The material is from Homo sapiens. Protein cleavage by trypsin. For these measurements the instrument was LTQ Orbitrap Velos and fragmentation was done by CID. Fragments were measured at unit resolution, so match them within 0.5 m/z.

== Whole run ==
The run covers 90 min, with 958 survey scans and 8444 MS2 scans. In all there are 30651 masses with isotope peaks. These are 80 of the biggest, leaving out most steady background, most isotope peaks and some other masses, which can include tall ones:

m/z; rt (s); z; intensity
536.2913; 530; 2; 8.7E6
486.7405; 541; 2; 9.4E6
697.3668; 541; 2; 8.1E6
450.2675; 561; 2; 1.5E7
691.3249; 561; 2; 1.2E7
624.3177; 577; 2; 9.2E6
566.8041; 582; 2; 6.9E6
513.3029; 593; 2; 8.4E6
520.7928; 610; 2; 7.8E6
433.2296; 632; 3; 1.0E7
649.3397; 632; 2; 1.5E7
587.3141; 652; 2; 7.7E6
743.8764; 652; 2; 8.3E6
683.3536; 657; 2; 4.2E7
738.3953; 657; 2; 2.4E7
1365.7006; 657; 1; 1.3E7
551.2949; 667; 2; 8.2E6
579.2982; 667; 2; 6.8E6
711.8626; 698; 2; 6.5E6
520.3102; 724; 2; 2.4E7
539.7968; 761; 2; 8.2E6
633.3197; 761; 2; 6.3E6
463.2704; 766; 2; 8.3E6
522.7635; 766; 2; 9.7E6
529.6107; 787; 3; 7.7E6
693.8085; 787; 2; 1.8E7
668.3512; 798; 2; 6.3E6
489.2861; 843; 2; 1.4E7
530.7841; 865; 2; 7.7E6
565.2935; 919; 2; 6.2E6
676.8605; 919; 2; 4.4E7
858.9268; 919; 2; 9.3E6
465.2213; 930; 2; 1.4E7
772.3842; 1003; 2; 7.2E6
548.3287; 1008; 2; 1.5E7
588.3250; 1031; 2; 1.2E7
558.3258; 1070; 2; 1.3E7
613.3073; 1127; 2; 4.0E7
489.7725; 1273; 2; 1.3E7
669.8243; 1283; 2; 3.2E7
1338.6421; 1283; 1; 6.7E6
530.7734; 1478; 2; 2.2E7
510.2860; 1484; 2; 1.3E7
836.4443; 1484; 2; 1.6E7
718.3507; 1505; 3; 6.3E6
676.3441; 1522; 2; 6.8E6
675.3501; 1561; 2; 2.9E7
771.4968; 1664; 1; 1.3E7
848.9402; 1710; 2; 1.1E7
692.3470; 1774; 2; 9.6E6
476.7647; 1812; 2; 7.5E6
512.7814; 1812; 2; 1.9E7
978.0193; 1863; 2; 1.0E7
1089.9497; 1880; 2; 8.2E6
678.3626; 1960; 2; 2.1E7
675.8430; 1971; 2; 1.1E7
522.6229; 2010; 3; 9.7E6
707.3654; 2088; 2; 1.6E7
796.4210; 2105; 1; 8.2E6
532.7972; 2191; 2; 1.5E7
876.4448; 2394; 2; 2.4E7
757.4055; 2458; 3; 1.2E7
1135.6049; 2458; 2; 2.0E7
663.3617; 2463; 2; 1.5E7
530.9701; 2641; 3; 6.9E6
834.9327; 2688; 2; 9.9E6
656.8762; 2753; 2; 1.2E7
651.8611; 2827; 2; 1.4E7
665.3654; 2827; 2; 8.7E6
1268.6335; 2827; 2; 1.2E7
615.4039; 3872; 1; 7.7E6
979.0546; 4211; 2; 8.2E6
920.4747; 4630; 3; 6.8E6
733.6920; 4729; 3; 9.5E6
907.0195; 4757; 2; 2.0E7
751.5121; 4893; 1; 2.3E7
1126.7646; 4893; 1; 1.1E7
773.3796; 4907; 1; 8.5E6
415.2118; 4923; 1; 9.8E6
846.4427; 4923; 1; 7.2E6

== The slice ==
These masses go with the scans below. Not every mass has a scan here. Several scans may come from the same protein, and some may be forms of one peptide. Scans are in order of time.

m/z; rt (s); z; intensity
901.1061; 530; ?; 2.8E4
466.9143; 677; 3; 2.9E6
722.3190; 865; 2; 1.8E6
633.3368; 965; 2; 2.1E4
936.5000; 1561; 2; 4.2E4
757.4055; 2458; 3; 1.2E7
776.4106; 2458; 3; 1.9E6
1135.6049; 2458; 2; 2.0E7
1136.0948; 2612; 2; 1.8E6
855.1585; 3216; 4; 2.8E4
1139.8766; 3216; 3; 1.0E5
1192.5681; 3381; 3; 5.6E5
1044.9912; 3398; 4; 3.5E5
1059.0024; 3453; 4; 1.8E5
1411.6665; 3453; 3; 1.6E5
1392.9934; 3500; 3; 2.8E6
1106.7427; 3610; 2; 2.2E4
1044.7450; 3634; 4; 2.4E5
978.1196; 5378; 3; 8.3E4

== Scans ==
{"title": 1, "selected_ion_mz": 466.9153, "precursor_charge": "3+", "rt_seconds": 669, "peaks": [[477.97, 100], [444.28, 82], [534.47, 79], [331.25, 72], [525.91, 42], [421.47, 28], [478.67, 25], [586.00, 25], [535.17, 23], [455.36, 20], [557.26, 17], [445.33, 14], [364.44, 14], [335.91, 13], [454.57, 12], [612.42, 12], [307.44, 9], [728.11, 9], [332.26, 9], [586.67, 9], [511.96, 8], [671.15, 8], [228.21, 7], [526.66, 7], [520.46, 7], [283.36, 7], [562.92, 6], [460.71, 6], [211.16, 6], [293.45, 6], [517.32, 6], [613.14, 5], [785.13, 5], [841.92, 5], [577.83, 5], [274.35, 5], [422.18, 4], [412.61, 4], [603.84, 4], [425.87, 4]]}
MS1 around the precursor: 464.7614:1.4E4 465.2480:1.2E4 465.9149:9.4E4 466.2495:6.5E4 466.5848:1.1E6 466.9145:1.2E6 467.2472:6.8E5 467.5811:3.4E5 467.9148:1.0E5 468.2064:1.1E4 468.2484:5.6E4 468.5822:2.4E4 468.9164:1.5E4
Sequence: ARPNC[Propionamide]GGNLLGVR with an M+1 precursor 60%; or ARPNC[Propionamide]GGN[Deamidated]LLGVR 15%; or ARPN[Deamidated]C[Propionamide]GGNLLGVR 10%; or something else 15%
From: Aggrecan core protein (ACAN, P16112)
Peak labels, taking the likeliest candidate:
| m/z | ion |
|---|---|
| 228.21 | b2+ |
| 307.44 | b5++ |
| 331.25 | y3+ |
| 335.91 | b6++ or y6++ |
| 364.44 | b7++ or y7++ |
| 421.47 | b8++ |
| 422.18 | b4-NH3+ |
| 444.28 | y4+ |
| 445.33 | y4+ 13C |
| 460.71 | prec-H2O+++ |
| 477.97 | b9++ |
| 534.47 | b10++ |
| 557.26 | y5+ |
| 562.92 | b11++ |
| 586.00 | y11++ |
| 612.42 | b12++ |
| 613.14 | b5+ |

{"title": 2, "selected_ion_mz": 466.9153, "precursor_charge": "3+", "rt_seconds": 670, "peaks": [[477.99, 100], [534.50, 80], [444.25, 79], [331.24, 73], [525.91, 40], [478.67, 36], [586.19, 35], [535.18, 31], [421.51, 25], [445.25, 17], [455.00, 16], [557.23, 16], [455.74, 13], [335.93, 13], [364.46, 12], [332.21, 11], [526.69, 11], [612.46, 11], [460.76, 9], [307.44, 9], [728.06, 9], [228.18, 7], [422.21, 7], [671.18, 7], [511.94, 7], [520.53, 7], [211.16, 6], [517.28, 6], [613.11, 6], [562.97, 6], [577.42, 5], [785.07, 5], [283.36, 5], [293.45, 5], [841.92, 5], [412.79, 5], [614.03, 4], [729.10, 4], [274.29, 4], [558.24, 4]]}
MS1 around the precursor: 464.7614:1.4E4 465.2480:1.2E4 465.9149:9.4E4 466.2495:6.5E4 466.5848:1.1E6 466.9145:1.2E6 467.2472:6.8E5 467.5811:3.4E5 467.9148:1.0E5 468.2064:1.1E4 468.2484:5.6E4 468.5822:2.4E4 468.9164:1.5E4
Sequence: ARPN[Deamidated]C[Propionamide]GGNLLGVR 50%; or ARPNC[Propionamide]GGN[Deamidated]LLGVR 30%; or ARPNC[Propionamide]GGNLLGVR with an M+1 precursor 15%
From: Aggrecan core protein (ACAN, P16112)
Peak labels, taking the likeliest candidate:
| m/z | ion |
|---|---|
| 228.18 | b2+ |
| 307.44 | b5++ |
| 331.24 | y3+ |
| 335.93 | b6++ or y6++ |
| 364.46 | b7++ or y7++ |
| 421.51 | b8++ |
| 444.25 | y4+ |
| 445.25 | y4+ 13C |
| 460.76 | prec-H2O+++ |
| 477.99 | b9++ |
| 525.91 | b10-H2O++ |
| 534.50 | b10++ |
| 557.23 | y5+ |
| 558.24 | y5+ 13C |
| 586.19 | y11++ |
| 612.46 | b12++ |
| 728.06 | b7+ |
| 729.10 | b7+ 13C |

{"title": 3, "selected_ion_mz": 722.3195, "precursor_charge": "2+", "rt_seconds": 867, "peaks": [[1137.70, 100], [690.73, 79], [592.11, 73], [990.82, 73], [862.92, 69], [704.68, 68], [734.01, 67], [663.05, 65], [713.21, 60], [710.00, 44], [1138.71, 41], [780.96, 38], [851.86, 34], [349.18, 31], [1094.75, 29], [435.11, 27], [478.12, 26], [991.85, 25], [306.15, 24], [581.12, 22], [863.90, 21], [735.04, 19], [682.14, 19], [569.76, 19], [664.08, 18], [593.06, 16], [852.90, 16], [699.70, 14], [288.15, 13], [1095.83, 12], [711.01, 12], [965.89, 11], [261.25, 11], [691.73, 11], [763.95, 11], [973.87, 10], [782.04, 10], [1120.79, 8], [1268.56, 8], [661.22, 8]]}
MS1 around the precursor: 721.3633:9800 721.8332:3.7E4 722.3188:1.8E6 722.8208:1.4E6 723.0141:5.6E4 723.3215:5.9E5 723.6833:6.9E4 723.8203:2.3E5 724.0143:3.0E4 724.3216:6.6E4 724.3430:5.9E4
Sequence: [Carbamidomethyl]-FTFQEAANEC[Propionamide]R 70%; or something else 30%
From: Aggrecan core protein (ACAN, P16112), if the peptide is right
Peak labels:
| m/z | ion |
|---|---|
| 288.15 | b2-H2O+ |
| 306.15 | b2+ |
| 349.18 | y2+ |
| 435.11 | b3-H2O+ |
| 478.12 | y3+ |
| 569.76 | y9++ |
| 581.12 | b4+ |
| 592.11 | y4+ |
| 593.06 | y4+ 13C |
| 663.05 | y5+ |
| 664.08 | y5+ 13C |
| 682.14 | a5+ |
| 710.00 | b5+ |
| 711.01 | b5+ 13C |
| 713.21 | prec-H2O++ |
| 734.01 | y6+ |
| 735.04 | y6+ 13C |
| 862.92 | y7+ |
| 863.90 | y7+ 13C |

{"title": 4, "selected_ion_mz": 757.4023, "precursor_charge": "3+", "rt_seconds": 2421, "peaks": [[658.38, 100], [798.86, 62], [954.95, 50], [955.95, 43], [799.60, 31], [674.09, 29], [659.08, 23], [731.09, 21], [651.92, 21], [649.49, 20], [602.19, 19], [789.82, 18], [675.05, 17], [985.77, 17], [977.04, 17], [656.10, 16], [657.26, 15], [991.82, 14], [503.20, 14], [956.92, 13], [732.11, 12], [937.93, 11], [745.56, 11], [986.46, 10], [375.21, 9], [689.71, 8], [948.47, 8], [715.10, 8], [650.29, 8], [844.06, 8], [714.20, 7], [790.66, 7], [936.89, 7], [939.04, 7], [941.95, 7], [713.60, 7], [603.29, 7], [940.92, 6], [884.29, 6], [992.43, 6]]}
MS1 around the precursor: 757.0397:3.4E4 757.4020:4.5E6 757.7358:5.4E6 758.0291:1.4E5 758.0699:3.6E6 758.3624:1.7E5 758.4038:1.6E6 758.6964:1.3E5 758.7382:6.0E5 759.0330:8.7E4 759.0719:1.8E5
Sequence: VSLPNYPAIPSDATLEVQSLR 99%
From: Aggrecan core protein (ACAN, P16112)
Peak labels:
| m/z | ion |
|---|---|
| 375.21 | y3+ |
| 503.20 | y4+ |
| 602.19 | y5+ |
| 603.29 | y5+ 13C |
| 658.38 | y12++ |
| 674.09 | b6+ |
| 715.10 | y13++ |
| 731.09 | y6+ |
| 732.11 | y6+ 13C |
| 789.82 | y15-H2O++ |
| 798.86 | y15++ |
| 884.29 | b17++ |
| 937.93 | y17++ |
| 948.47 | b18++ |
| 977.04 | y18-H2O++ |
| 985.77 | y18++ |
| 991.82 | b19++ |

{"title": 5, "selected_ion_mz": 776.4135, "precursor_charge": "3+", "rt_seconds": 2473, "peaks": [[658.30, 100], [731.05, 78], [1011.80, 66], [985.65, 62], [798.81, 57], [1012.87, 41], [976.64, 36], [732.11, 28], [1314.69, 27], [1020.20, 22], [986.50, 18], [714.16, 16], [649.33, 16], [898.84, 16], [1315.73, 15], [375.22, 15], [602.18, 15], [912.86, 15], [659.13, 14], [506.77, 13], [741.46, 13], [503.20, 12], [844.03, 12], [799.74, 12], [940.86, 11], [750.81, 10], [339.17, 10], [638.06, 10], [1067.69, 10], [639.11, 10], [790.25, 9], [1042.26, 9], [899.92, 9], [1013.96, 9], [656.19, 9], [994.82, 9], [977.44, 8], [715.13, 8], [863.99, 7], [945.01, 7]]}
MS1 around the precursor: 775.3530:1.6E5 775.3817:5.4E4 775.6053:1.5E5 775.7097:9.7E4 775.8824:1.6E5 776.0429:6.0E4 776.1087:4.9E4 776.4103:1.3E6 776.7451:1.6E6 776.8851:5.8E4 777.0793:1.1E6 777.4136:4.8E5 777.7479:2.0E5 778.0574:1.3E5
Against scan 4, the neutral mass is about 57.03 Da heavier. Recurring here: that scan's y3+, y4+, y5+, y12++ and y18++. Shifted by that mass, divided by the ion's charge: scan 4's b17++ to 912.86, b18++ to 976.64, b19++ to 1020.20.
Sequence: [Carbamidomethyl]-VSLPNYPAIPSDATLEVQSLR 65%; or something else 35%
From: Aggrecan core protein (ACAN, P16112), if the peptide is right
Peak labels:
| m/z | ion |
|---|---|
| 339.17 | b3-H2O+ |
| 375.22 | y3+ |
| 503.20 | y4+ |
| 506.77 | b9++ |
| 602.18 | y5+ |
| 649.33 | y12-H2O++ |
| 656.19 | b12++ |
| 658.30 | y12++ |
| 714.16 | b6-NH3+ or y6-NH3+ |
| 731.05 | y6+ or b6+ |
| 741.46 | y14-H2O++ |
| 750.81 | y14++ |
| 798.81 | y15++ or b15++ |
| 912.86 | b17++ |
| 976.64 | b18++ |
| 985.65 | y18++ |
| 1011.80 | b19-H2O++ |
| 1020.20 | b19++ |
| 1042.26 | y19++ |

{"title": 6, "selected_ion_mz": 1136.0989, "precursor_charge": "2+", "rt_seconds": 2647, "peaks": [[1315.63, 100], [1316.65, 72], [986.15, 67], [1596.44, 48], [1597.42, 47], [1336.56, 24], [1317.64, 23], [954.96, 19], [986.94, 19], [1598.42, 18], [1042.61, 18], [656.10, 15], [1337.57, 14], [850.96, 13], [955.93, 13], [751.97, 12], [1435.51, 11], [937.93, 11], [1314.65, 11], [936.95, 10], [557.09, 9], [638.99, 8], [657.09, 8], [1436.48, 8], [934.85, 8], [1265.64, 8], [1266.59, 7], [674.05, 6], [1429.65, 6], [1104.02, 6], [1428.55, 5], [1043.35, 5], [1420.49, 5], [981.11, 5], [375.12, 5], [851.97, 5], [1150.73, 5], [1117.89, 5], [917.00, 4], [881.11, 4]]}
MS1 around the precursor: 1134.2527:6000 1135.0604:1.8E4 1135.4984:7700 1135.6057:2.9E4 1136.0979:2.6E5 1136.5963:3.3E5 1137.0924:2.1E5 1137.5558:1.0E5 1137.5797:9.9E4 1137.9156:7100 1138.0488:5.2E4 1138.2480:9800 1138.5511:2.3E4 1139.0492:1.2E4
Sequence: VSLPNYPAIPSDATLEVQ[Deamidated]SLR 35%; or something else 65%
From: Aggrecan core protein (ACAN, P16112), if the peptide is right
Peak labels:
| m/z | ion |
|---|---|
| 375.12 | y3+ |
| 656.10 | b6-H2O+ |
| 657.09 | b6-H2O+ 13C |
| 881.11 | y16++ |
| 937.93 | y17++ |
| 986.15 | y18++ |
| 1043.35 | y19++ |
| 1316.65 | y12+ |
| 1317.64 | y12+ 13C |
| 1429.65 | y13+ |

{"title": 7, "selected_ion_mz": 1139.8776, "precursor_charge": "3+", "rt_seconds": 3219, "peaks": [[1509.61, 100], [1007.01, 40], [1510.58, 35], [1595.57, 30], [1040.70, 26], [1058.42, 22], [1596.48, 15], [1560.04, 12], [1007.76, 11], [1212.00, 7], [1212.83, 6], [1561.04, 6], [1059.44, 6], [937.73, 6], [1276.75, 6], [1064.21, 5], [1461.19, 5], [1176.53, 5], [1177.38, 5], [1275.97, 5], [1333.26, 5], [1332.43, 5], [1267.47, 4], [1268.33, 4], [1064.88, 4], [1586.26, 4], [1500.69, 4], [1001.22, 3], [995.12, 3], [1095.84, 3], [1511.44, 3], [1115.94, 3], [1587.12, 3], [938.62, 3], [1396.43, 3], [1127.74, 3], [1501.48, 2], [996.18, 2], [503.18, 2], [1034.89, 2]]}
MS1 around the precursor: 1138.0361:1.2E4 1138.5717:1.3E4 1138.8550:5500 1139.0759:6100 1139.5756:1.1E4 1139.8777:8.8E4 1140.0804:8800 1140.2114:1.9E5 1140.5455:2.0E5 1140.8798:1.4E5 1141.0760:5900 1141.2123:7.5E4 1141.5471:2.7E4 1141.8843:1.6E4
Sequence: IIATPEQLQAAYEDGFHQC[Propionamide]DAGWLADQTVR 90%
From: Aggrecan core protein (ACAN, P16112)
Peak labels:
| m/z | ion |
|---|---|
| 503.18 | y4+ |
| 1007.01 | b18++ |
| 1040.70 | y27+++ |
| 1276.75 | y22++ |
| 1333.26 | y23++ |

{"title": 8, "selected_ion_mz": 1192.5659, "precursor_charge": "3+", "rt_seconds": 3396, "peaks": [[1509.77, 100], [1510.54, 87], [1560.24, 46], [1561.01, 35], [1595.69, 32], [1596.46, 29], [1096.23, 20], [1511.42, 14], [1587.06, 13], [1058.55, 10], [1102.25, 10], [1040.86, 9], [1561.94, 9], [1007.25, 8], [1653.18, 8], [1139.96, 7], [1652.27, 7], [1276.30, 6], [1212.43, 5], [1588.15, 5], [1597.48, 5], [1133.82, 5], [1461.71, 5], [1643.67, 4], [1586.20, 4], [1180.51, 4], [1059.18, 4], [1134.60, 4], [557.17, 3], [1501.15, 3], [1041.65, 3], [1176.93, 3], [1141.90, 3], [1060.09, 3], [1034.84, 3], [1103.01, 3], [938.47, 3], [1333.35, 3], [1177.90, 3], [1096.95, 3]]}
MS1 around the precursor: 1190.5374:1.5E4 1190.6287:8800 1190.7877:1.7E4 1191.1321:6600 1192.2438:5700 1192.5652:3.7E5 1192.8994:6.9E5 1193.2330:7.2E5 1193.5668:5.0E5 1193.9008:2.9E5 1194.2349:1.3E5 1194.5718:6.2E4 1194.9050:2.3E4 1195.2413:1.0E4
Sequence: SAIIATPEQLQAAYEDGFHQC[Propionamide]DAGWLADQTVR 90%
From: Aggrecan core protein (ACAN, P16112)
Peak labels:
| m/z | ion |
|---|---|
| 557.17 | b6+ |
| 1007.25 | y26+++ |
| 1040.86 | y27+++ |
| 1058.55 | y28-H2O+++ |
| 1096.23 | y29-H2O+++ |
| 1102.25 | y29+++ |
| 1139.96 | y30+++ |
| 1176.93 | y20++ |
| 1212.43 | y21++ |
| 1333.35 | y23++ |
| 1461.71 | y25++ |
| 1501.15 | y26-H2O++ |
| 1509.77 | y26++ |
| 1560.24 | y27++ |
| 1587.06 | b15+ or y28-H2O++ |

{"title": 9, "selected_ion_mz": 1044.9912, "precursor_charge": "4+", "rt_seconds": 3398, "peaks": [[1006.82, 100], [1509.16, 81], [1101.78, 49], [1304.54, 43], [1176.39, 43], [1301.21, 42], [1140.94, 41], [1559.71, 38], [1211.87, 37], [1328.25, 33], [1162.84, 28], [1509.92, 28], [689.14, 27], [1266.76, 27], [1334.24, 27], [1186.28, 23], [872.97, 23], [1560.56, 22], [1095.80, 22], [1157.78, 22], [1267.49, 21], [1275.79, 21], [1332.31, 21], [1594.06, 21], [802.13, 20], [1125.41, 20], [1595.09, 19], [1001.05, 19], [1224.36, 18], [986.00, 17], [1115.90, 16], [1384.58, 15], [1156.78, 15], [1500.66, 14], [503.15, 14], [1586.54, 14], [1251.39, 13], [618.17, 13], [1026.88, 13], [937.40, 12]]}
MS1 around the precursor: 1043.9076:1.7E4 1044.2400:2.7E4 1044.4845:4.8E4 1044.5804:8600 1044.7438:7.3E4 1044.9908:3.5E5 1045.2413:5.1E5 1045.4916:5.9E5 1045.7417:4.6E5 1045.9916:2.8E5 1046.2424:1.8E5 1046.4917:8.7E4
Sequence: AC[Propionamide]LQNSAIIATPEQLQAAYEDGFHQC[Propionamide]DAGWLADQTVR with an M+1 precursor 55%; or AC[Propionamide]LQN[Deamidated]SAIIATPEQLQAAYEDGFHQC[Propionamide]DAGWLADQTVR 10%; or AC[Propionamide]LQ[Deamidated]NSAIIATPEQLQAAYEDGFHQC[Propionamide]DAGWLADQTVR 5%; or something else 30%
From: Aggrecan core protein (ACAN, P16112), if the peptide is right
Peak labels, taking the likeliest candidate:
| m/z | ion |
|---|---|
| 503.15 | y4+ |
| 618.17 | y5+ |
| 689.14 | y6+ |
| 802.13 | y7+ |

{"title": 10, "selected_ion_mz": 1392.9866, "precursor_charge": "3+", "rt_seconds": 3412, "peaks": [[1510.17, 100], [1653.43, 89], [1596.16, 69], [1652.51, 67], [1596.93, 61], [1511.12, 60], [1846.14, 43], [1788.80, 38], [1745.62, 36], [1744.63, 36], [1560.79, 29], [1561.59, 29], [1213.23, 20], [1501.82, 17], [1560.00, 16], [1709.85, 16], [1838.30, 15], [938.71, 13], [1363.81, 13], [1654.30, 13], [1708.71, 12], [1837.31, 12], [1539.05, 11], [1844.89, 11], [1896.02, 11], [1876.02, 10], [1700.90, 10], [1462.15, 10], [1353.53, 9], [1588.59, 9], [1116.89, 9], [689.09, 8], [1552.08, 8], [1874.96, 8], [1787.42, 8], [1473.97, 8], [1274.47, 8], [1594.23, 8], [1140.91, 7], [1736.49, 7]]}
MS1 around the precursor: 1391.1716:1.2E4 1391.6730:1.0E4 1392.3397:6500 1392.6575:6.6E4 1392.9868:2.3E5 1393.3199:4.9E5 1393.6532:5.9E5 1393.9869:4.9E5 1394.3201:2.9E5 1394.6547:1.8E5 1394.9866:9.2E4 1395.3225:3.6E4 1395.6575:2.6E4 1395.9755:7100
Sequence: AC[Propionamide]LQNSAIIATPEQLQAAYEDGFHQ[Deamidated]C[Propionamide]DAGWLADQTVR 50%; or AC[Propionamide]LQNSAIIATPEQLQAAYEDGFHQC[Propionamide]DAGWLADQ[Deamidated]TVR 15%; or something else 35%
The doubt is over which residue is modified.
From: Aggrecan core protein (ACAN, P16112), if the peptide is right
Peak labels, taking the likeliest candidate:
| m/z | ion |
|---|---|
| 938.71 | y16++ |
| 1213.23 | y21++ |
| 1462.15 | y25++ |
| 1473.97 | b26++ |
| 1501.82 | y26-H2O++ |
| 1552.08 | y27-H2O++ |
| 1653.43 | y29++ |
| 1700.90 | y30-H2O++ |
| 1709.85 | y30++ |
| 1744.63 | b31++ |
| 1788.80 | y32++ |
| 1838.30 | b33++ |
| 1846.14 | y33++ |
| 1876.02 | y16+ |

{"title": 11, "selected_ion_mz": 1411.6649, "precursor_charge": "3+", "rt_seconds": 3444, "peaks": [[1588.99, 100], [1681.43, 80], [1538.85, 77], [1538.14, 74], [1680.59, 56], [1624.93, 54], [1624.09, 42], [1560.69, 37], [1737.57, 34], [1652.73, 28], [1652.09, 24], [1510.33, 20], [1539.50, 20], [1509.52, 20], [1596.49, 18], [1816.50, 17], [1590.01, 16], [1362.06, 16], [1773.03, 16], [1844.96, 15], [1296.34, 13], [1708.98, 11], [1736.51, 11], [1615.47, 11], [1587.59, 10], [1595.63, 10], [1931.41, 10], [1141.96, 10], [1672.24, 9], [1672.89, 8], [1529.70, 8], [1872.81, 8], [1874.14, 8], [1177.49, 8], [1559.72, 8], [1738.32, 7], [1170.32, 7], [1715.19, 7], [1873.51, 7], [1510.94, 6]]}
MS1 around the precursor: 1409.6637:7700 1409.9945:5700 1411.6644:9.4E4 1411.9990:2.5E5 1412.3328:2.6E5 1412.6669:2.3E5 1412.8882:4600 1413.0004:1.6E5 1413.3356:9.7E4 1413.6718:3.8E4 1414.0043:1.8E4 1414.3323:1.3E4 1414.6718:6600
Sequence: unidentified

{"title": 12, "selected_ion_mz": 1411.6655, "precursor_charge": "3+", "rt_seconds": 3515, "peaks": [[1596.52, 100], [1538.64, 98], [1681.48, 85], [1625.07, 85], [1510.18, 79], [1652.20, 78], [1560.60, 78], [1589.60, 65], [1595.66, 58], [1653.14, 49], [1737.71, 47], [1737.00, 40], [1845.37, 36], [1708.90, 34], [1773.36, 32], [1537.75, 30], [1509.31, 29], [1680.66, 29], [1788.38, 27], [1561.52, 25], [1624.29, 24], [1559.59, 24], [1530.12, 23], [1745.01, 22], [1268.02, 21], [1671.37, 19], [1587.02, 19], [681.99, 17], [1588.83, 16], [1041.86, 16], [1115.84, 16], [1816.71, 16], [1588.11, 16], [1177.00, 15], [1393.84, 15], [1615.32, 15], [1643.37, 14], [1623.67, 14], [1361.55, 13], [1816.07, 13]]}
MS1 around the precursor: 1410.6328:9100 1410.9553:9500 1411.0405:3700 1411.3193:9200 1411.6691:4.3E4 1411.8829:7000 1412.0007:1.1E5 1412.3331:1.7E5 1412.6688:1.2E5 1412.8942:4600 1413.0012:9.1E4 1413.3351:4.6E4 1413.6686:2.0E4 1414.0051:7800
Sequence: [Carbamidomethyl]-AC[Propionamide]LQNSAIIATPEQLQAAYEDGFHQC[Propionamide]DAGWLADQTVR 30%; or something else 70%
From: Aggrecan core protein (ACAN, P16112), if the peptide is right
Peak labels:
| m/z | ion |
|---|---|
| 1177.00 | y20++ |
| 1510.18 | y26++ |
| 1559.59 | b27++ |
| 1560.60 | y27++ |
| 1596.52 | y28++ |
| 1623.67 | b29++ |
| 1745.01 | y31++ |
| 1788.38 | y32++ |
| 1845.37 | y33++ |

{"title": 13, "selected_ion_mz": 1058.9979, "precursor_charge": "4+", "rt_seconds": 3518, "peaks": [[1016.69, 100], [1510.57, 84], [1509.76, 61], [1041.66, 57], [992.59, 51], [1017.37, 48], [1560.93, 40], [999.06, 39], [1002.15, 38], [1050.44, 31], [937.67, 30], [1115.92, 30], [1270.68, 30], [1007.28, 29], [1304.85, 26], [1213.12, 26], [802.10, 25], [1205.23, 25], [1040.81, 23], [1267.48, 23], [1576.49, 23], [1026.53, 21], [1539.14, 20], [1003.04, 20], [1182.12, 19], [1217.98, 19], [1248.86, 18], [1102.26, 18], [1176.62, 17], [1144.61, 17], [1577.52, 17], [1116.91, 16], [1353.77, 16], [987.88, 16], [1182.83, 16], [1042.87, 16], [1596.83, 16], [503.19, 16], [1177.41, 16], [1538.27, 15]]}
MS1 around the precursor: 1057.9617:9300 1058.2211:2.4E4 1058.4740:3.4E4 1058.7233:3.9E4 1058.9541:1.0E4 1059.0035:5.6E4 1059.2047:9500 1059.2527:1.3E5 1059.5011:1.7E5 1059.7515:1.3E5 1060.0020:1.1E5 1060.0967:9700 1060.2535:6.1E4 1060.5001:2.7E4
Sequence: [Carbamidomethyl]-AC[Propionamide]LQNSAIIATPEQLQAAYEDGFHQC[Propionamide]DAGWLADQTVR 30%; or something else 70%
From: Aggrecan core protein (ACAN, P16112), if the peptide is right
Peak labels:
| m/z | ion |
|---|---|
| 503.19 | y4+ |
| 1007.28 | y26+++ |
| 1040.81 | y27+++ |
| 1102.26 | y29+++ |
| 1267.48 | y22-H2O++ or y34-H2O+++ |
| 1510.57 | y26++ |
| 1560.93 | y27++ |

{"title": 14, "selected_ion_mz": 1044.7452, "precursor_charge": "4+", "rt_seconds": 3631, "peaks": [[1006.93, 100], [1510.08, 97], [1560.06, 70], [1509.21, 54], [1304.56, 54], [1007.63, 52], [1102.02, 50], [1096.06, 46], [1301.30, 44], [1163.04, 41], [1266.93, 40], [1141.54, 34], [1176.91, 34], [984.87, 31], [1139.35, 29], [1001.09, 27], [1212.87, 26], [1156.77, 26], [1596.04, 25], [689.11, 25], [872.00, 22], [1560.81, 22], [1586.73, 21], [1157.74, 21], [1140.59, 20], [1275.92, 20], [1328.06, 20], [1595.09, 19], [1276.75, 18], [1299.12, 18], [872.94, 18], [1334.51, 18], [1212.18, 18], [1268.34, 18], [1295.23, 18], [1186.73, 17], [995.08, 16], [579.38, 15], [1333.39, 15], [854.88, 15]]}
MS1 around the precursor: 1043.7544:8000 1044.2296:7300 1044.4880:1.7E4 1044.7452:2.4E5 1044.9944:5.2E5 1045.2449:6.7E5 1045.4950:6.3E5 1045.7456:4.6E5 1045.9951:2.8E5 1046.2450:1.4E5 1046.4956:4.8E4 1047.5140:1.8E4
Against scan 8, this peptide measures about 600.28 Da heavier. Recurring here: scan 8's y20++, y21++, y23++, y26++, y26+++ and y29+++.
Sequence: AC[Propionamide]LQNSAIIATPEQLQAAYEDGFHQC[Propionamide]DAGWLADQTVR 90%
From: Aggrecan core protein (ACAN, P16112)
Peak labels:
| m/z | ion |
|---|---|
| 689.11 | y6+ |
| 872.00 | b8+ |
| 1006.93 | y26+++ |
| 1102.02 | y29+++ |
| 1139.35 | b11-H2O+ |
| 1141.54 | y19++ |
| 1176.91 | y20++ |
| 1212.87 | y21++ |
| 1333.39 | y23++ |
| 1510.08 | y26++ |
| 1595.09 | b29++ |
| 1596.04 | y28++ |

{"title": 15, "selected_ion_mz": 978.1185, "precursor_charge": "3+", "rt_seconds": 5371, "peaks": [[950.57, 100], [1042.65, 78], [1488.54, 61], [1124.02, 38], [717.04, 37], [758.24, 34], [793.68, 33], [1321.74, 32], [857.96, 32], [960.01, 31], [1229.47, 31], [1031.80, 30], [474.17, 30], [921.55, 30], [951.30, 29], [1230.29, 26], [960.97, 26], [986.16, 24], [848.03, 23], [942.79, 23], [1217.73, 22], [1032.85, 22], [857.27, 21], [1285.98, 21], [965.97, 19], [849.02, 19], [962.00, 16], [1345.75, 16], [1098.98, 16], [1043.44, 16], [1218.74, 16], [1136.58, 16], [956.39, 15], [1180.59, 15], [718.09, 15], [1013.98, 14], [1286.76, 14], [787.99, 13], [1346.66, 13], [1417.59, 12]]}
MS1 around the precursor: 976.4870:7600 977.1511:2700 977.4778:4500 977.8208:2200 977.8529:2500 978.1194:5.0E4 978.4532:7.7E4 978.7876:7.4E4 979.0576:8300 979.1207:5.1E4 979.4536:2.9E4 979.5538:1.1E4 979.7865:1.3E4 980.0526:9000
Sequence: LATTGQLYLAWQAGM[Oxidation]DM[Oxidation]C[Propionamide]SAGWLADR 90%
From: Aggrecan core protein (ACAN, P16112)
Peak labels:
| m/z | ion |
|---|---|
| 474.17 | y4+ |
| 717.04 | y6+ |
| 718.09 | y6+ 13C |
| 758.24 | y13++ |
| 787.99 | y7+ |
| 793.68 | y14++ |
| 857.27 | y8-H2O+ |
| 857.96 | y15++ |
| 950.57 | y16++ |
| 986.16 | y17++ |
| 1042.65 | y18++ |
| 1124.02 | y19++ |
| 1321.74 | b24++ |
| 1417.59 | b13+ |

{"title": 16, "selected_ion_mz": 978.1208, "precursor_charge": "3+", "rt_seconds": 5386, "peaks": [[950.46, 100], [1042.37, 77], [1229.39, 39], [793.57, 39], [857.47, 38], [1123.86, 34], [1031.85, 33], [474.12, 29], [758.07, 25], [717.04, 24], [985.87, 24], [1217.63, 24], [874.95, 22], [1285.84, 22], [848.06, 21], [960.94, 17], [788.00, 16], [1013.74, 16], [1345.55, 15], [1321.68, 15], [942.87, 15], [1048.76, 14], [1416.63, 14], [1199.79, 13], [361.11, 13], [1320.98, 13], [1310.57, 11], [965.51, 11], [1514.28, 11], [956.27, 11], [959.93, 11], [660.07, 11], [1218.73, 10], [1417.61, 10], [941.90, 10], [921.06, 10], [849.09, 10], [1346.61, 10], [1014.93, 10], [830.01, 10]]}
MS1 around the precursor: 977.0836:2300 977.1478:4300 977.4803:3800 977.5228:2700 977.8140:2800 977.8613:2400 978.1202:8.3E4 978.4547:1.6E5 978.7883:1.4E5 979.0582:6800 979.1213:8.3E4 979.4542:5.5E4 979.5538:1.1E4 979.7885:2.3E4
The same precursor as scan 15 and at about the same time. Shared peaks include scan 15's b24++, y4+, y6+, y7+, y13++, y14++, y15++ and y16++.
Sequence: LATTGQLYLAWQAGM[Oxidation]DM[Oxidation]C[Propionamide]SAGWLADR 90%
From: Aggrecan core protein (ACAN, P16112)
Peak labels:
| m/z | ion |
|---|---|
| 361.11 | y3+ |
| 474.12 | y4+ |
| 660.07 | y5+ |
| 717.04 | y6+ |
| 758.07 | y13++ |
| 788.00 | y7+ |
| 793.57 | y14++ |
| 830.01 | b8-H2O+ |
| 848.06 | b8+ |
| 849.09 | b8+ 13C |
| 857.47 | y15++ |
| 874.95 | y8+ |
| 950.46 | y16++ |
| 1321.68 | b24++ |

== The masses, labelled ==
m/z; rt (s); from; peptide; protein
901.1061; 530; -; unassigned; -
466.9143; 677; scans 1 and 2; ARPNC[Propionamide]GGNLLGVR with an M+1 precursor (modification uncertain); ACAN
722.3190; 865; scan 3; [Carbamidomethyl]-FTFQEAANEC[Propionamide]R (uncertain); ACAN, if the peptide is right
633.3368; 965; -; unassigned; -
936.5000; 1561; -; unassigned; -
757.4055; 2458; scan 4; VSLPNYPAIPSDATLEVQSLR; ACAN
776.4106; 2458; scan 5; [Carbamidomethyl]-VSLPNYPAIPSDATLEVQSLR (uncertain); ACAN, if the peptide is right
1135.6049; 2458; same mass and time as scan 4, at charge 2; VSLPNYPAIPSDATLEVQSLR; ACAN
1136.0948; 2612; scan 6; VSLPNYPAIPSDATLEVQ[Deamidated]SLR (only a guess); ACAN, if the peptide is right
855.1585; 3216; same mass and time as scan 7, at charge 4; IIATPEQLQAAYEDGFHQC[Propionamide]DAGWLADQTVR; ACAN
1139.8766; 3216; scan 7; IIATPEQLQAAYEDGFHQC[Propionamide]DAGWLADQTVR; ACAN
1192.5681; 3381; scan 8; SAIIATPEQLQAAYEDGFHQC[Propionamide]DAGWLADQTVR; ACAN
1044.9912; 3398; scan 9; AC[Propionamide]LQNSAIIATPEQLQAAYEDGFHQC[Propionamide]DAGWLADQTVR with an M+1 precursor (uncertain); ACAN, if the peptide is right
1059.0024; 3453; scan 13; [Carbamidomethyl]-AC[Propionamide]LQNSAIIATPEQLQAAYEDGFHQC[Propionamide]DAGWLADQTVR (only a guess); ACAN, if the peptide is right
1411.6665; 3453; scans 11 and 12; [Carbamidomethyl]-AC[Propionamide]LQNSAIIATPEQLQAAYEDGFHQC[Propionamide]DAGWLADQTVR (only a guess); ACAN, if the peptide is right
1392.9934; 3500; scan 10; AC[Propionamide]LQNSAIIATPEQLQAAYEDGFHQ[Deamidated]C[Propionamide]DAGWLADQTVR (uncertain); ACAN, if the peptide is right
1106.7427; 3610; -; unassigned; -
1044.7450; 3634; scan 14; AC[Propionamide]LQNSAIIATPEQLQAAYEDGFHQC[Propionamide]DAGWLADQTVR; ACAN
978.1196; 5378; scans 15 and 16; LATTGQLYLAWQAGM[Oxidation]DM[Oxidation]C[Propionamide]SAGWLADR; ACAN

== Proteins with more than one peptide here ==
- Scans 1, 2, 4, 7, 8, 14, 15 and 16: 6 peptides of Aggrecan core protein (ACAN, P16112). These scans cover residues 104-124, 174-210, 280-305 and 314-326 of its 2530 residues. Scans 3, 5, 6, 9, 10, 12 and 13 may belong here too.